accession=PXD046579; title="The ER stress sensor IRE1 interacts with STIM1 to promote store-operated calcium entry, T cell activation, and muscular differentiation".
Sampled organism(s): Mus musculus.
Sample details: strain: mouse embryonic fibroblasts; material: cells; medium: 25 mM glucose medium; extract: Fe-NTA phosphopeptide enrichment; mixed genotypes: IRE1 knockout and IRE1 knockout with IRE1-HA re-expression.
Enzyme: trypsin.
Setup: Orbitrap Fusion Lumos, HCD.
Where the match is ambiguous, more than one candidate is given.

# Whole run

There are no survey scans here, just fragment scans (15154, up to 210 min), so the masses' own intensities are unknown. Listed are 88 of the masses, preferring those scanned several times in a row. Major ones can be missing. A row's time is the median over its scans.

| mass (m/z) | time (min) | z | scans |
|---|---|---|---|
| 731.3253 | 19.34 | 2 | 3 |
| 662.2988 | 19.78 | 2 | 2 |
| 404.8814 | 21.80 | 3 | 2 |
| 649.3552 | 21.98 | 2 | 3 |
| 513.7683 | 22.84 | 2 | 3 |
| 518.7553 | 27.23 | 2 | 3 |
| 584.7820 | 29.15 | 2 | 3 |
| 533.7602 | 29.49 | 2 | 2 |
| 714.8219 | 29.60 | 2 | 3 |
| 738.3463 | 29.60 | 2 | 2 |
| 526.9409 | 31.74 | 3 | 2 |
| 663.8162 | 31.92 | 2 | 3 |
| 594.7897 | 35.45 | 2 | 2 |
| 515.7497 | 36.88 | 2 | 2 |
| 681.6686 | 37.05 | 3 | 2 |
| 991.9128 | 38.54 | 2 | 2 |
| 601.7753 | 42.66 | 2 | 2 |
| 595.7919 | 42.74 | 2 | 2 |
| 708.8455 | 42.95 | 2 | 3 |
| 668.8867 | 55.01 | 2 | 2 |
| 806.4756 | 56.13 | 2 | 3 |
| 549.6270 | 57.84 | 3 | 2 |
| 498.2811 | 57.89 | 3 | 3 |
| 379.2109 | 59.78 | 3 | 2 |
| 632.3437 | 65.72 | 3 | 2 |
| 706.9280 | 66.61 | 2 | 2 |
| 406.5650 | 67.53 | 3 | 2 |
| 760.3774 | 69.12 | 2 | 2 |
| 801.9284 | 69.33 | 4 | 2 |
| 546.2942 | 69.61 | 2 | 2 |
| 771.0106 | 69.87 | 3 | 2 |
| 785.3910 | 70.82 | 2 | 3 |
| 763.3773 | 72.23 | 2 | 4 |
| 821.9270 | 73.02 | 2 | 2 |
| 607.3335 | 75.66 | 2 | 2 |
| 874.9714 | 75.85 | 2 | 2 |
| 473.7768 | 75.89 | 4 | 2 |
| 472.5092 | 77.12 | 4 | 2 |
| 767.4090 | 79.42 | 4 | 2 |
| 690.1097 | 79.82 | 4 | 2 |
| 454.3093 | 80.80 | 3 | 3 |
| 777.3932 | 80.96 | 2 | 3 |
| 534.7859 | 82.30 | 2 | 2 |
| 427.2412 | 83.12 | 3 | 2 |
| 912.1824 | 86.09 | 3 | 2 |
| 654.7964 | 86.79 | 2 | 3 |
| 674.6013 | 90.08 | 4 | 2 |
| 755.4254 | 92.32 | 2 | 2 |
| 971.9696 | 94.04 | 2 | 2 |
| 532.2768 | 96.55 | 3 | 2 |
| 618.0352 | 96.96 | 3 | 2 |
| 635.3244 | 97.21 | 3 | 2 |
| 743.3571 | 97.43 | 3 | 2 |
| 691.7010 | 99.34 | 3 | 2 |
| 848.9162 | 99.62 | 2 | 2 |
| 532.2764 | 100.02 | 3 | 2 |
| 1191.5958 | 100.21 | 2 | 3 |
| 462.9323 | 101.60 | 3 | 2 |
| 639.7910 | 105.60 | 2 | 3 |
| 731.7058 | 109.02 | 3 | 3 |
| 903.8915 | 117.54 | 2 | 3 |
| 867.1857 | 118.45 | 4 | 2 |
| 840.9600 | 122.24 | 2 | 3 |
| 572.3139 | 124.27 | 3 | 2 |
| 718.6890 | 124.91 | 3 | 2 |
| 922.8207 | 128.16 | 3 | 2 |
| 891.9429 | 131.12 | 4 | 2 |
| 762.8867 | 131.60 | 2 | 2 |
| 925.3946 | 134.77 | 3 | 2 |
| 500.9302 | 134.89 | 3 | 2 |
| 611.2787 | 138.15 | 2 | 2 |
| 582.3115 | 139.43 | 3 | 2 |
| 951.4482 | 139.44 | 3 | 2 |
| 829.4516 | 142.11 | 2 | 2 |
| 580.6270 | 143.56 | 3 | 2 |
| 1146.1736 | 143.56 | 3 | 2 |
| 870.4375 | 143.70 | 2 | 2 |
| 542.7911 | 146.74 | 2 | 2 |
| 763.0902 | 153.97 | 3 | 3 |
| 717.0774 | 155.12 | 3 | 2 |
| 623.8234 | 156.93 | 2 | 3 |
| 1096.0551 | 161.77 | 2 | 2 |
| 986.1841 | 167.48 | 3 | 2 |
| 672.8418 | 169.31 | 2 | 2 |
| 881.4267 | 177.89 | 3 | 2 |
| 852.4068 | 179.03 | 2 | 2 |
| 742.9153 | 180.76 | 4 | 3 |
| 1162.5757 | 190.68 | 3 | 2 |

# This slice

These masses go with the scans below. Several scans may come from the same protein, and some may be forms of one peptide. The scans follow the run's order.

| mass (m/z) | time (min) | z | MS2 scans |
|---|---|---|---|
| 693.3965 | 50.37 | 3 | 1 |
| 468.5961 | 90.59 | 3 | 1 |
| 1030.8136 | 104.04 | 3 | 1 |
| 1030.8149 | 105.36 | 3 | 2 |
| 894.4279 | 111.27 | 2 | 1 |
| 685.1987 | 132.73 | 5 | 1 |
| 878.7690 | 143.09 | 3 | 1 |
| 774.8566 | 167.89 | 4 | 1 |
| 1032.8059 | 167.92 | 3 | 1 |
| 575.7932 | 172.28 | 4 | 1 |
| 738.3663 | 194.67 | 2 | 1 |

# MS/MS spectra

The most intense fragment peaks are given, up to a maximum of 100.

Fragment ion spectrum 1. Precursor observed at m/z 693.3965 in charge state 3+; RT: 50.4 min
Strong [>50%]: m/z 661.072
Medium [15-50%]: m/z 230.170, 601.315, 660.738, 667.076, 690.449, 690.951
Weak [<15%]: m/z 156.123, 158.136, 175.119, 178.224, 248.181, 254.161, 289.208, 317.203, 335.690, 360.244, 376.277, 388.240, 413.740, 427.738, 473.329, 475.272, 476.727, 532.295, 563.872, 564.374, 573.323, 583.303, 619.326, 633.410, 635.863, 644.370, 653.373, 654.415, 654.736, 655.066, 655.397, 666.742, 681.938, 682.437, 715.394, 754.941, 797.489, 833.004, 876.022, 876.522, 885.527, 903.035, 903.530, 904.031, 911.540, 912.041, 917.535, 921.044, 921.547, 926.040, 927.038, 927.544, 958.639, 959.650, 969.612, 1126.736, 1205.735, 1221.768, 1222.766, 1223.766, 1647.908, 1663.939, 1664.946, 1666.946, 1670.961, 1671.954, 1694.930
Peaks accounted for: {"230.170": "tag ion", "289.208": "a1", "317.203": "b1", "360.244": "a2", "376.277": "y1", "388.240": "b2", "427.738": "b7-H3PO4^2", "473.329": "y2", "475.272": "b3", "476.727": "b7^2", "532.295": "b4", "563.872": "y7^2", "601.315": "b5-H3PO4", "633.410": "y8-NH3^2", "654.415": "internal-PAGAK(tmt)", "660.738": "p-H3PO4^3", "681.938": "y9-NH3^2", "682.437": "y9-NH3^2 M+1", "690.449": "y9^2", "690.951": "y9^2 M+1", "958.639": "y5", "959.650": "y5 M+1", "1126.736": "y7"}
Candidate peptides:
  (tmt)-SASGS(ph)PRPAGAK(tmt)PK(tmt), confident, 99%
Source protein: Histone deacetylase complex subunit SAP130 (Sap130, Q8BIH0)

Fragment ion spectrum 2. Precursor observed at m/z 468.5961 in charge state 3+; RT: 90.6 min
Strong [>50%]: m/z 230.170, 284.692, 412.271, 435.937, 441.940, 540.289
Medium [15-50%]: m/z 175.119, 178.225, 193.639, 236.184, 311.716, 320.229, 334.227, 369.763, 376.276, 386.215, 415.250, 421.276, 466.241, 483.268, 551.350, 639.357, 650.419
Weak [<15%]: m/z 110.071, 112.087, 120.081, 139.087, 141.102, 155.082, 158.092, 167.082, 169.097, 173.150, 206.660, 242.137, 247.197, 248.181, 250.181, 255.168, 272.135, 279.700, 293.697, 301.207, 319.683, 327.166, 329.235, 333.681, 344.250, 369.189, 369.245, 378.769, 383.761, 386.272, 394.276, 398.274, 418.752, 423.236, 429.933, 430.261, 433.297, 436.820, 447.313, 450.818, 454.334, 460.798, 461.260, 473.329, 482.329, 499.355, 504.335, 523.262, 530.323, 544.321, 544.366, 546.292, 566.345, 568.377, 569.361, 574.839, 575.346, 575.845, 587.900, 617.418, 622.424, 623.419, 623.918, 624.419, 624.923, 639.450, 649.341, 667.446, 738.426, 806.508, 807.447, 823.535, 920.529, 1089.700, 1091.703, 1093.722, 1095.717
Peaks accounted for: {"112.087": "R-NH3 immonium", "155.082": "internal-GP", "158.092": "y1-NH3", "175.119": "y1", "193.639": "b1^2", "230.170": "tag ion", "242.137": "y4^2", "250.181": "b2^2", "272.135": "y2-NH3", "284.692": "b3-H3PO4^2", "333.681": "b3^2", "334.227": "b4-H3PO4^2", "369.189": "y3-NH3", "383.761": "b5-H3PO4^2", "386.215": "y3", "386.272": "b1", "412.271": "b6-H3PO4^2", "435.937": "p-H3PO4^3", "460.798": "b7-H3PO4^2", "461.260": "b6^2", "466.241": "y4-NH3", "482.329": "b2-NH3", "483.268": "y4", "499.355": "b2", "523.262": "y5-NH3", "540.289": "y5", "566.345": "b9-H3PO4^2", "568.377": "b3-H3PO4", "639.357": "y6", "667.446": "b4-H3PO4", "738.426": "y7", "807.447": "y8-H3PO4", "823.535": "b6-H3PO4", "920.529": "y9-H3PO4"}
Candidate peptides:
  (tmt)-RLS(ph)VVGPPNR, confident, 99%
Source protein: Mitogen-activated protein kinase kinase kinase 2 (Map3k2, Q61083)

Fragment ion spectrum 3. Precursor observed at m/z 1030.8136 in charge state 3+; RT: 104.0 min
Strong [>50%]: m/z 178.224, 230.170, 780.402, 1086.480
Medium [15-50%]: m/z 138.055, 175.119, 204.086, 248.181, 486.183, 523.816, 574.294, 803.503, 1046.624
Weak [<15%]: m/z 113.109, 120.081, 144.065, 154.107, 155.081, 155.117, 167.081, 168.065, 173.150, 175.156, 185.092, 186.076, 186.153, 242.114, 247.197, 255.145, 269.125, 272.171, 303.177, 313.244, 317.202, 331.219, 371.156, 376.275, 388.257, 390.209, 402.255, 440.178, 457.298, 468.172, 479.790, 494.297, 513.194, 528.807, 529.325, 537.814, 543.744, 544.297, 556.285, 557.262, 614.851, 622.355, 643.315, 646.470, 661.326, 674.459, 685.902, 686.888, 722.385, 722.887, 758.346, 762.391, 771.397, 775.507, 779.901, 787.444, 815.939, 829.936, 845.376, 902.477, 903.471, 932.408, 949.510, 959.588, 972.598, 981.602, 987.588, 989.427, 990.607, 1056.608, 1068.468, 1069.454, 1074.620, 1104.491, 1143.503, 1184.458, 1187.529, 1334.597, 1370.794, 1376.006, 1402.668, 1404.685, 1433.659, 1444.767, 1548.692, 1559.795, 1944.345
Peaks accounted for: {"120.081": "F immonium", "155.081": "internal-PG", "167.081": "internal-PS-H2O", "175.119": "y1", "185.092": "internal-PS", "230.170": "tag ion", "242.114": "internal-SPG", "303.177": "y2", "317.202": "b1", "371.156": "internal-PGTD", "390.209": "y3", "402.255": "b3^2", "486.183": "internal-PGTDD", "494.297": "b5^2", "528.807": "b6-H2O^2", "537.814": "b6^2", "543.744": "y11-H3PO4^2", "556.285": "y5-H2O", "557.262": "y5-NH3", "574.294": "y5", "614.851": "b8^2", "643.315": "y6-H3PO4", "646.470": "a2", "674.459": "b2", "722.887": "b10^2", "758.346": "y7-H3PO4", "771.397": "b11-H2O^2", "775.507": "a3", "780.402": "b11^2", "803.503": "b3", "829.936": "b12^2", "845.376": "y8-H3PO4", "903.471": "b13^2", "932.408": "y9-H3PO4", "959.588": "a5", "987.588": "b5", "989.427": "y10-H3PO4", "1046.624": "a6", "1056.608": "b6-H2O", "1074.620": "b6", "1086.480": "y11-H3PO4", "1184.458": "y11", "1187.529": "y12-H3PO4", "1334.597": "y13-H3PO4", "1433.659": "y14-H3PO4", "1444.767": "b10", "1548.692": "y15-H3PO4", "1559.795": "b11"}
Candidate peptides:
  (tmt)-SK(tmt)EPSSPGTDDVFTPGSSDS(ph)PSSQR, likely, 80%
  (tmt)-SK(tmt)EPSSPGTDDVFTPGSS(ph)DSPSSQR, unlikely, 15%
The peaks do not settle the modification site.
Source protein: Sodium/hydrogen exchanger 1 (Slc9a1, Q61165)

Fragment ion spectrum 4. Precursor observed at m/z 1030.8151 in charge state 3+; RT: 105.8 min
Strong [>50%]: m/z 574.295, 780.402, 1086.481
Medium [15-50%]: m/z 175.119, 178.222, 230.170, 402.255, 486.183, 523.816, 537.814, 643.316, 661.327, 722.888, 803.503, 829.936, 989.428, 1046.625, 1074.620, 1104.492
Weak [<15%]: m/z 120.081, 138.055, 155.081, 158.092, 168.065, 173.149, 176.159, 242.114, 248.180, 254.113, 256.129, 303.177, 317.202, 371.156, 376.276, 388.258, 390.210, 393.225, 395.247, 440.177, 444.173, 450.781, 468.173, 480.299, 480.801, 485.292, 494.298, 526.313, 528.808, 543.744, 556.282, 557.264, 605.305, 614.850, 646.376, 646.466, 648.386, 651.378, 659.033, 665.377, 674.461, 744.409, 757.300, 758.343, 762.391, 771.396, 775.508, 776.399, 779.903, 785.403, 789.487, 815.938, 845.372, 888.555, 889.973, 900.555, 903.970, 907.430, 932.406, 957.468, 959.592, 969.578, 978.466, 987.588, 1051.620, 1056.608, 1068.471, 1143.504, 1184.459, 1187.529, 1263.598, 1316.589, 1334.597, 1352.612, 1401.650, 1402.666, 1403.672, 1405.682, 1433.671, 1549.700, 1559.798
Peaks accounted for: {"120.081": "F immonium", "155.081": "internal-PG", "158.092": "y1-NH3", "175.119": "y1", "230.170": "tag ion", "242.114": "internal-SPG", "256.129": "internal-PGT", "303.177": "y2", "317.202": "b1", "371.156": "internal-PGTD", "390.210": "y3", "402.255": "b3^2", "444.173": "internal-PGSSD", "450.781": "b4^2", "485.292": "b5-H2O^2", "486.183": "internal-PGTDD", "494.298": "b5^2", "528.808": "b6-H2O^2", "537.814": "b6^2", "543.744": "y11-H3PO4^2", "556.282": "y5-H2O", "557.264": "y5-NH3", "574.295": "y5", "614.850": "b8^2", "643.316": "y6-H3PO4", "646.466": "a2", "665.377": "b9^2", "674.461": "b2", "722.888": "b10^2", "758.343": "y7-H3PO4", "771.396": "b11-H2O^2", "775.508": "a3", "780.402": "b11^2", "803.503": "b3", "829.936": "b12^2", "845.372": "y8-H3PO4", "900.555": "b4", "932.406": "y9-H3PO4", "959.592": "a5", "969.578": "b5-H2O", "987.588": "b5", "989.428": "y10-H3PO4", "1046.625": "a6", "1056.608": "b6-H2O", "1074.620": "b6", "1086.481": "y11-H3PO4", "1184.459": "y11", "1187.529": "y12-H3PO4", "1334.597": "y13-H3PO4", "1433.671": "y14-H3PO4", "1559.798": "b11"}
Candidate peptides:
  (tmt)-SK(tmt)EPSSPGTDDVFTPGSSDS(ph)PSSQR, probable, 85%
  (tmt)-SK(tmt)EPSSPGTDDVFTPGSS(ph)DSPSSQR, unlikely, 15%
The peaks do not settle the modification site.
Source protein: Sodium/hydrogen exchanger 1 (Slc9a1, Q61165)

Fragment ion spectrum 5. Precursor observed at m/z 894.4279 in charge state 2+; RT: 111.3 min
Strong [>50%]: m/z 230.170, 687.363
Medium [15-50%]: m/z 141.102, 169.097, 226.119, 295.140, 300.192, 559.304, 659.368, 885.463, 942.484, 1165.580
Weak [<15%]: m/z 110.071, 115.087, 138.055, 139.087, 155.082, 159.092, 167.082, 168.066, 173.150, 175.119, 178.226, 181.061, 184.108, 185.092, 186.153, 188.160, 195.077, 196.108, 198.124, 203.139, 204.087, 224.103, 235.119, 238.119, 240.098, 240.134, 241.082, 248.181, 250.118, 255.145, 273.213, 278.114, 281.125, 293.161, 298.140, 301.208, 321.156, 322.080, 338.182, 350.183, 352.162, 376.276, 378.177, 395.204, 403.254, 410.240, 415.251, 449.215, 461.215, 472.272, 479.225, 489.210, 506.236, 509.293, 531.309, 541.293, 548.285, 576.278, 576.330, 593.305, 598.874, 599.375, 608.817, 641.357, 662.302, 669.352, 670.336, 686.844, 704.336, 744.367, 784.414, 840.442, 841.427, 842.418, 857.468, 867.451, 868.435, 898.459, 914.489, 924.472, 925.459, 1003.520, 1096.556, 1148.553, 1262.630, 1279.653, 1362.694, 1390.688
Peaks accounted for: {"203.139": "y2", "230.170": "tag ion", "273.213": "a1", "300.192": "y3", "301.208": "b1", "322.080": "internal-PGS(ph)", "410.240": "y4-H2O", "415.251": "b2", "472.272": "b3", "531.309": "a4", "541.293": "b4-H2O", "559.304": "b4", "659.368": "a5", "669.352": "b5-H2O", "670.336": "b5-NH3", "687.363": "b5", "784.414": "b6", "857.468": "a7", "867.451": "b7-H2O", "868.435": "b7-NH3", "885.463": "b7", "914.489": "a8", "924.472": "b8-H2O", "925.459": "b8-NH3", "942.484": "b8", "1003.520": "y11-H3PO4", "1096.556": "b10", "1165.580": "b11-H3PO4", "1262.630": "b12-H3PO4", "1390.688": "b13-H3PO4"}
Candidate peptides:
  (tmt)-ANGSQPTGPGS(ph)PQPAL, confident, 99%
Source protein: Transcription initiation factor TFIID subunit 6 (Taf6, Q62311)

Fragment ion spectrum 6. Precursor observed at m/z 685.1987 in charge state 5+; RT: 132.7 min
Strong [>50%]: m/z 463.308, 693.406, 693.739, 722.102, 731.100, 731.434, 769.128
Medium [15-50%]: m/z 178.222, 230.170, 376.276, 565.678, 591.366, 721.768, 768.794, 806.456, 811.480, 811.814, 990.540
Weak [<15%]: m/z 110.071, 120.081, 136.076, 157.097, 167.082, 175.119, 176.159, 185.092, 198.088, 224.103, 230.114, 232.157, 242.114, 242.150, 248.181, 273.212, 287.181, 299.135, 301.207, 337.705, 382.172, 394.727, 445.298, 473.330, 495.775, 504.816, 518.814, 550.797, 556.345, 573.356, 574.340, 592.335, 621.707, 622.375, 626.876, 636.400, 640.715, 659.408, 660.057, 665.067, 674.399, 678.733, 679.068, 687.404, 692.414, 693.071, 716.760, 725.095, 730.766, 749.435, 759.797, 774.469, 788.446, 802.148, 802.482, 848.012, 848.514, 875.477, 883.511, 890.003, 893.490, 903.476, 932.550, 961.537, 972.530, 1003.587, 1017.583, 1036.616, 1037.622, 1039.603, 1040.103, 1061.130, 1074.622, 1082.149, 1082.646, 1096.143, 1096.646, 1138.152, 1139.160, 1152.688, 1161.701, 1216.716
Peaks accounted for: {"120.081": "F immonium", "136.076": "Y immonium", "157.097": "internal-PS-CO", "167.082": "internal-PS-H2O", "185.092": "internal-PS", "224.103": "internal-PSG-H2O", "230.114": "internal-TQ", "230.170": "tag ion", "232.157": "y2^2", "242.114": "internal-PSG", "242.150": "internal-LQ", "273.212": "a1", "287.181": "y3-H2O^2", "299.135": "internal-PSGG", "301.207": "b1", "337.705": "y4-H2O^2", "376.276": "y1", "394.727": "y6-H2O^2", "445.298": "y2-H2O", "463.308": "y2", "495.775": "y8^2", "518.814": "b6^2", "550.797": "y9-H2O^2", "565.678": "b10^3", "573.356": "y3-H2O", "574.340": "y3-NH3", "591.366": "y3", "592.335": "b4", "621.707": "b12^3", "640.715": "b13^3", "659.408": "internal-K(tmt)PFG", "674.399": "b14^3", "692.414": "y4", "693.406": "b15^3", "693.739": "b15^3 M+1", "731.100": "b16^3", "731.434": "b16^3 M+1", "749.435": "y5", "768.794": "b17^3", "769.128": "b17^3 M+1", "788.446": "y6-H2O", "806.456": "y6", "811.480": "b18^3", "811.814": "b18^3 M+1", "848.012": "b10^2", "848.514": "b10^2 M+1", "875.477": "y7-H2O", "893.490": "y7", "972.530": "y8-H2O", "990.540": "y8", "1036.616": "b6", "1037.622": "b6 M+1", "1039.603": "b15^2", "1096.143": "b16^2", "1152.688": "b17^2", "1216.716": "b18^2"}
Candidate peptides:
  (tmt)-AYGASK(tmt)PFGK(tmt)PAGTGLLQPSGGTQSK(tmt), confident, 99%
Source protein: Replication protein A 70 kDa DNA-binding subunit (Rpa1, Q8VEE4)

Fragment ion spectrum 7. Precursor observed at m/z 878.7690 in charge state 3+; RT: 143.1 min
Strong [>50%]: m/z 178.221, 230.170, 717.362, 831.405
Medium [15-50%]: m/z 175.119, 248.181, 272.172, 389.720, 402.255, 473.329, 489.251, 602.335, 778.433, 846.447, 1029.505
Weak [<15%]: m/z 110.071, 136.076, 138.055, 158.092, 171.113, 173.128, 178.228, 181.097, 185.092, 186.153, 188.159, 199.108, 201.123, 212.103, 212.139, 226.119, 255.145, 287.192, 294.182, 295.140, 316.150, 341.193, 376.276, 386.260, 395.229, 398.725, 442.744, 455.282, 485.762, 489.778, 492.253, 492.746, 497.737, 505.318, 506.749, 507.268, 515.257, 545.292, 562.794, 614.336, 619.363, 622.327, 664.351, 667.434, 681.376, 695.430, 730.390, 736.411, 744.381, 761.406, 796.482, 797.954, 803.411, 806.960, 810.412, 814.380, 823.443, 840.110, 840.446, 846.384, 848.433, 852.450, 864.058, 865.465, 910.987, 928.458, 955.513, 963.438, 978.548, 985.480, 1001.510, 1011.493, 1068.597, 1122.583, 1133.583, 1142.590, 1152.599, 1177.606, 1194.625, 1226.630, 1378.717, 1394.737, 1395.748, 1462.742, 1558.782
Peaks accounted for: {"158.092": "y1-NH3", "171.113": "internal-PT-CO", "173.128": "internal-TV-CO", "175.119": "y1", "181.097": "internal-PT-H2O", "185.092": "internal-SP", "199.108": "internal-PT", "201.123": "internal-TV", "212.103": "internal-NP", "230.170": "tag ion", "255.145": "y2-NH3", "272.172": "y2", "287.192": "b1", "316.150": "internal-SDI", "341.193": "y3-H3PO4", "389.720": "y7-H3PO4^2", "395.229": "internal-ISPP", "489.251": "b3", "489.778": "y9-H3PO4^2", "602.335": "b4", "681.376": "y6-H3PO4", "717.362": "b5", "778.433": "y7-H3PO4", "803.411": "y14^2", "814.380": "b6-NH3", "831.405": "b6", "865.465": "y8-H3PO4", "928.458": "b7", "963.438": "y8", "978.548": "y9-H3PO4", "1001.510": "a8", "1011.493": "b8-H2O", "1029.505": "b8", "1142.590": "b9", "1194.625": "y11-H3PO4", "1394.737": "y13-H3PO4", "1395.748": "y13-H3PO4 M+1", "1558.782": "b13"}
Candidate peptides:
  (tmt)-GSDIDNPTLTVTDISPPSRS(ph)PR, probable, 95%
Source protein: Mitogen-activated protein kinase kinase kinase 2 (Map3k2, Q61083)

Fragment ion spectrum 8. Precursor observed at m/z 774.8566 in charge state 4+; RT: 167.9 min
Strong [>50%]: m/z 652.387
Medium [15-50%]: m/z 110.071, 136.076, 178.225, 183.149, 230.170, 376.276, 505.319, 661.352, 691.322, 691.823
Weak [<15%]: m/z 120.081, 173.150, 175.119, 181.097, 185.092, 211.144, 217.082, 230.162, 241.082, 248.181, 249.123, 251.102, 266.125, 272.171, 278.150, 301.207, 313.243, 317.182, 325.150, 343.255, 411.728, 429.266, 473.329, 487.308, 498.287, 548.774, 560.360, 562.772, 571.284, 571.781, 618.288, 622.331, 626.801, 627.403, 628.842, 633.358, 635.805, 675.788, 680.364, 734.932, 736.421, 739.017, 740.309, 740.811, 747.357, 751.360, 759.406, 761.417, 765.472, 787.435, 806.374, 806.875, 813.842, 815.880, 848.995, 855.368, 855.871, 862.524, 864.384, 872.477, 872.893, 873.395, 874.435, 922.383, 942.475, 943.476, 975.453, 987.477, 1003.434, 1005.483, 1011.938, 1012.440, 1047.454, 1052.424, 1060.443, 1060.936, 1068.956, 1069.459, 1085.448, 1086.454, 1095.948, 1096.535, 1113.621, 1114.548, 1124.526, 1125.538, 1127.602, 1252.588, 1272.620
Peaks accounted for: {"110.071": "H immonium", "120.081": "F immonium", "136.076": "Y immonium", "183.149": "internal-PI-CO", "211.144": "internal-PI", "217.082": "internal-TD", "230.170": "tag ion", "249.123": "internal-FT", "266.125": "internal-HQ", "301.207": "b1", "376.276": "y1", "429.266": "b2", "487.308": "y2-H2O", "498.287": "b3-H3PO4", "505.319": "y2", "562.772": "b8-H3PO4^2", "626.801": "b9-H3PO4^2", "652.387": "y3", "661.352": "b4-H3PO4", "675.788": "b9^2", "691.322": "b10-H3PO4^2", "691.823": "b10-H3PO4^2 M+1", "740.309": "b10^2", "765.472": "y4", "813.842": "b11^2", "855.368": "b12-H2O^2", "855.871": "b12-H2O^2 M+1", "862.524": "y5", "872.893": "b13-H3PO4^2", "873.395": "b13-H3PO4^2 M+1", "987.477": "b7-H3PO4", "1011.938": "b15-H3PO4^2", "1012.440": "b15-H3PO4^2 M+1", "1060.936": "b15^2", "1068.956": "b16-H3PO4^2", "1085.448": "b7", "1086.454": "b7 M+1", "1124.526": "b8-H3PO4", "1252.588": "b9-H3PO4"}
Candidate peptides:
  (tmt)-AQS(ph)YPDNHQEFTDYDNPIFEK(tmt), confident, 99%
Source protein: Mitogen-activated protein kinase kinase kinase 2 (Map3k2, Q61083)

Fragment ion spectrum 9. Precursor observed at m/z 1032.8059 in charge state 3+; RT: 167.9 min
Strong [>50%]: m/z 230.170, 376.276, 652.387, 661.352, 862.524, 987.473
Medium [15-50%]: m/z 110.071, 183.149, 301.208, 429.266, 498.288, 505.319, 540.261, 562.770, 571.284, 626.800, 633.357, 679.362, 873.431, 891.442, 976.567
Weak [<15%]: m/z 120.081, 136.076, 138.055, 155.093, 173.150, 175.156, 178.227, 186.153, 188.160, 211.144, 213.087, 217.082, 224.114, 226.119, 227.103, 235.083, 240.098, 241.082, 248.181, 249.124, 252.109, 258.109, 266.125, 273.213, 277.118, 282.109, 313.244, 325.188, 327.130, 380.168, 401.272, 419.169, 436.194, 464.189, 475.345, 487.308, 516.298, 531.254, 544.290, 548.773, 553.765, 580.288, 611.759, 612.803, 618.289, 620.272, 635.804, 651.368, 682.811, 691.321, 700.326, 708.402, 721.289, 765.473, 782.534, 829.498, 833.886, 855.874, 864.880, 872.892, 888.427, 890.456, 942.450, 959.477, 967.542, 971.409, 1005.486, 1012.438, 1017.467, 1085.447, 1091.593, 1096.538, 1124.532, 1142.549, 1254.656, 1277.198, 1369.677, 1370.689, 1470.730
The same neutral mass as scan 8, at another charge and at about the same time. The peaks in common include scan 8's b1, b2, b7, y1, y2, y3, y4 and y5.
Peaks accounted for: {"110.071": "H immonium", "120.081": "F immonium", "136.076": "Y immonium", "183.149": "internal-PI-CO", "211.144": "internal-PI", "213.087": "internal-PD", "217.082": "internal-TD", "224.114": "internal-NH-CO", "230.170": "tag ion", "240.098": "internal-QE-H2O", "249.124": "internal-FT", "252.109": "internal-NH", "258.109": "internal-QE", "266.125": "internal-HQ", "273.213": "a1", "277.118": "internal-EF", "301.208": "b1", "325.188": "internal-NPI", "327.130": "internal-PDN", "376.276": "y1", "380.168": "internal-NHQ", "401.272": "a2", "429.266": "b2", "464.189": "internal-PDNH", "487.308": "y2-H2O", "498.288": "b3-H3PO4", "505.319": "y2", "562.770": "b8-H3PO4^2", "611.759": "b8^2", "626.800": "b9-H3PO4^2", "652.387": "y3", "661.352": "b4-H3PO4", "691.321": "b10-H3PO4^2", "721.289": "internal-PDNHQE", "765.473": "y4", "862.524": "y5", "872.892": "b13-H3PO4^2", "873.431": "b6-H3PO4", "971.409": "b6", "976.567": "y6", "987.473": "b7-H3PO4", "1085.447": "b7", "1091.593": "y7", "1124.532": "b8-H3PO4", "1254.656": "y8", "1369.677": "y9", "1370.689": "y9 M+1", "1470.730": "y10"}
Candidate peptides:
  (tmt)-AQS(ph)YPDNHQEFTDYDNPIFEK(tmt), confident, 99%
Source protein: Mitogen-activated protein kinase kinase kinase 2 (Map3k2, Q61083)

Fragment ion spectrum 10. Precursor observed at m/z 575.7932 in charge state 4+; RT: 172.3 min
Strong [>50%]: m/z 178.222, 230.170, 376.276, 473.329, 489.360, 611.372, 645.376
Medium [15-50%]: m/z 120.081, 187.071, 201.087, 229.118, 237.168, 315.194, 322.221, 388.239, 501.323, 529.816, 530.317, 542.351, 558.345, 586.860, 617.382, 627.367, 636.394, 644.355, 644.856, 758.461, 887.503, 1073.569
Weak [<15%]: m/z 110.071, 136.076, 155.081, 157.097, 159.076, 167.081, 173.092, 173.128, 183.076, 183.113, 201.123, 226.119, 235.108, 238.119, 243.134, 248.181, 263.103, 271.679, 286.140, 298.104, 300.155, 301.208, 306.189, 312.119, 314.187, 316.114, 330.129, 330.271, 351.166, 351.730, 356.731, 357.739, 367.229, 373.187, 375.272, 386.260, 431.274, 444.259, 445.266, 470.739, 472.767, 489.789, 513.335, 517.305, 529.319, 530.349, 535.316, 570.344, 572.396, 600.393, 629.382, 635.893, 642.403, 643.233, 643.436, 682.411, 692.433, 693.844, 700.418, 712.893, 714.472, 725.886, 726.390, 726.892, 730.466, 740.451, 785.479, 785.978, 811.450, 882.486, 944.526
Peaks accounted for: {"230.170": "tag ion", "237.168": "y2^2", "271.679": "y3-H2O^2", "286.140": "internal-GEV", "298.104": "internal-EGE-H2O", "300.155": "internal-LEG", "301.208": "b1", "312.119": "internal-EAE-H2O", "315.194": "y4-H3PO4^2", "316.114": "internal-EGE", "330.129": "internal-EAE", "376.276": "y1", "388.239": "b2", "473.329": "y2", "501.323": "b3", "530.349": "a4", "542.351": "y3-H2O", "558.345": "b4", "617.382": "a5", "627.367": "b5-H2O", "629.382": "y4-H3PO4", "645.376": "b5", "700.418": "y5-H3PO4", "730.466": "a6", "740.451": "b6-H2O", "758.461": "b6", "887.503": "b7", "944.526": "b8", "1073.569": "b9"}
Candidate peptides:
  (tmt)-ASLGSLEGEVEAEAS(ph)SPK(tmt) with an M+1 precursor, probable, 90%
Source protein: AHNAK nucleoprotein (Ahnak, E9Q616)

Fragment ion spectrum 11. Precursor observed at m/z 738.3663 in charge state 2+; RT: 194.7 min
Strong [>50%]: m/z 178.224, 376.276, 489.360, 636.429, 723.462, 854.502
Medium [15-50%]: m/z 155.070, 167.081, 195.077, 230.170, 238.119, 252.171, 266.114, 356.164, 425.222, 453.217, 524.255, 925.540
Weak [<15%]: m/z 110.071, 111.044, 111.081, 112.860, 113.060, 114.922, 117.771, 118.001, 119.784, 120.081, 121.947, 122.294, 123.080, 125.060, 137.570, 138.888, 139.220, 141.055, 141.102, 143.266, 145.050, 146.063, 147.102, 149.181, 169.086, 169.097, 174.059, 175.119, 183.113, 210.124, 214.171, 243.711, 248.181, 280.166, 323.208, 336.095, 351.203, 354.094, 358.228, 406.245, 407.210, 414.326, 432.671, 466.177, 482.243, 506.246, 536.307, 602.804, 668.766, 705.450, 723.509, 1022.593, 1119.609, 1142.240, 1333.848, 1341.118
Peaks accounted for: {"120.081": "F immonium", "141.102": "internal-PA-CO", "146.063": "a1", "169.097": "internal-PA", "174.059": "b1", "230.170": "tag ion", "336.095": "internal-S(ph)PA", "356.164": "b3-H3PO4", "376.276": "y1", "453.217": "b4-H3PO4", "489.360": "y2", "524.255": "b5-H3PO4", "636.429": "y3", "705.450": "y4-H2O", "723.462": "y4", "854.502": "y5", "925.540": "y6", "1022.593": "y7"}
Candidate peptides:
  (ac)-MLS(ph)PAMSFLK(tmt), confident, 99%
Source protein: Methylosome subunit pICln (Icln, P97506)

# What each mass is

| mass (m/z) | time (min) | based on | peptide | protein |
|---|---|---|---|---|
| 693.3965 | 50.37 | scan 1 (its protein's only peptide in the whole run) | (tmt)-SASGS(ph)PRPAGAK(tmt)PK(tmt) | Sap130 (rests on one peptide) |
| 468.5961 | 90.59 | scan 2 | (tmt)-RLS(ph)VVGPPNR | Map3k2 |
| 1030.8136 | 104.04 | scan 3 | (tmt)-SK(tmt)EPSSPGTDDVFTPGSSDS(ph)PSSQR (site uncertain) | Slc9a1 |
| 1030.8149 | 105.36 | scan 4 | (tmt)-SK(tmt)EPSSPGTDDVFTPGSSDS(ph)PSSQR (site uncertain) | Slc9a1 |
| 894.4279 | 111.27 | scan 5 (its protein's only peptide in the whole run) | (tmt)-ANGSQPTGPGS(ph)PQPAL | Taf6 (rests on one peptide) |
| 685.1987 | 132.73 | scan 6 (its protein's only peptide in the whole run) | (tmt)-AYGASK(tmt)PFGK(tmt)PAGTGLLQPSGGTQSK(tmt) | Rpa1 (rests on one peptide) |
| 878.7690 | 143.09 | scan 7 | (tmt)-GSDIDNPTLTVTDISPPSRS(ph)PR | Map3k2 |
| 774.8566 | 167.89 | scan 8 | (tmt)-AQS(ph)YPDNHQEFTDYDNPIFEK(tmt) | Map3k2 |
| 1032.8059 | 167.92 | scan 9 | (tmt)-AQS(ph)YPDNHQEFTDYDNPIFEK(tmt) | Map3k2 |
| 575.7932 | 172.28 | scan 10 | (tmt)-ASLGSLEGEVEAEAS(ph)SPK(tmt) with an M+1 precursor | Ahnak |
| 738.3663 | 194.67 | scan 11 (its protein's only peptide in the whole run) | (ac)-MLS(ph)PAMSFLK(tmt) | Icln (rests on one peptide) |

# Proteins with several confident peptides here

- Scans 2, 7, 8 and 9: 3 peptides of Mitogen-activated protein kinase kinase kinase 2 (Map3k2, Q61083). These scans cover residues 151-160, 237-257 and 330-351 of its 619 residues.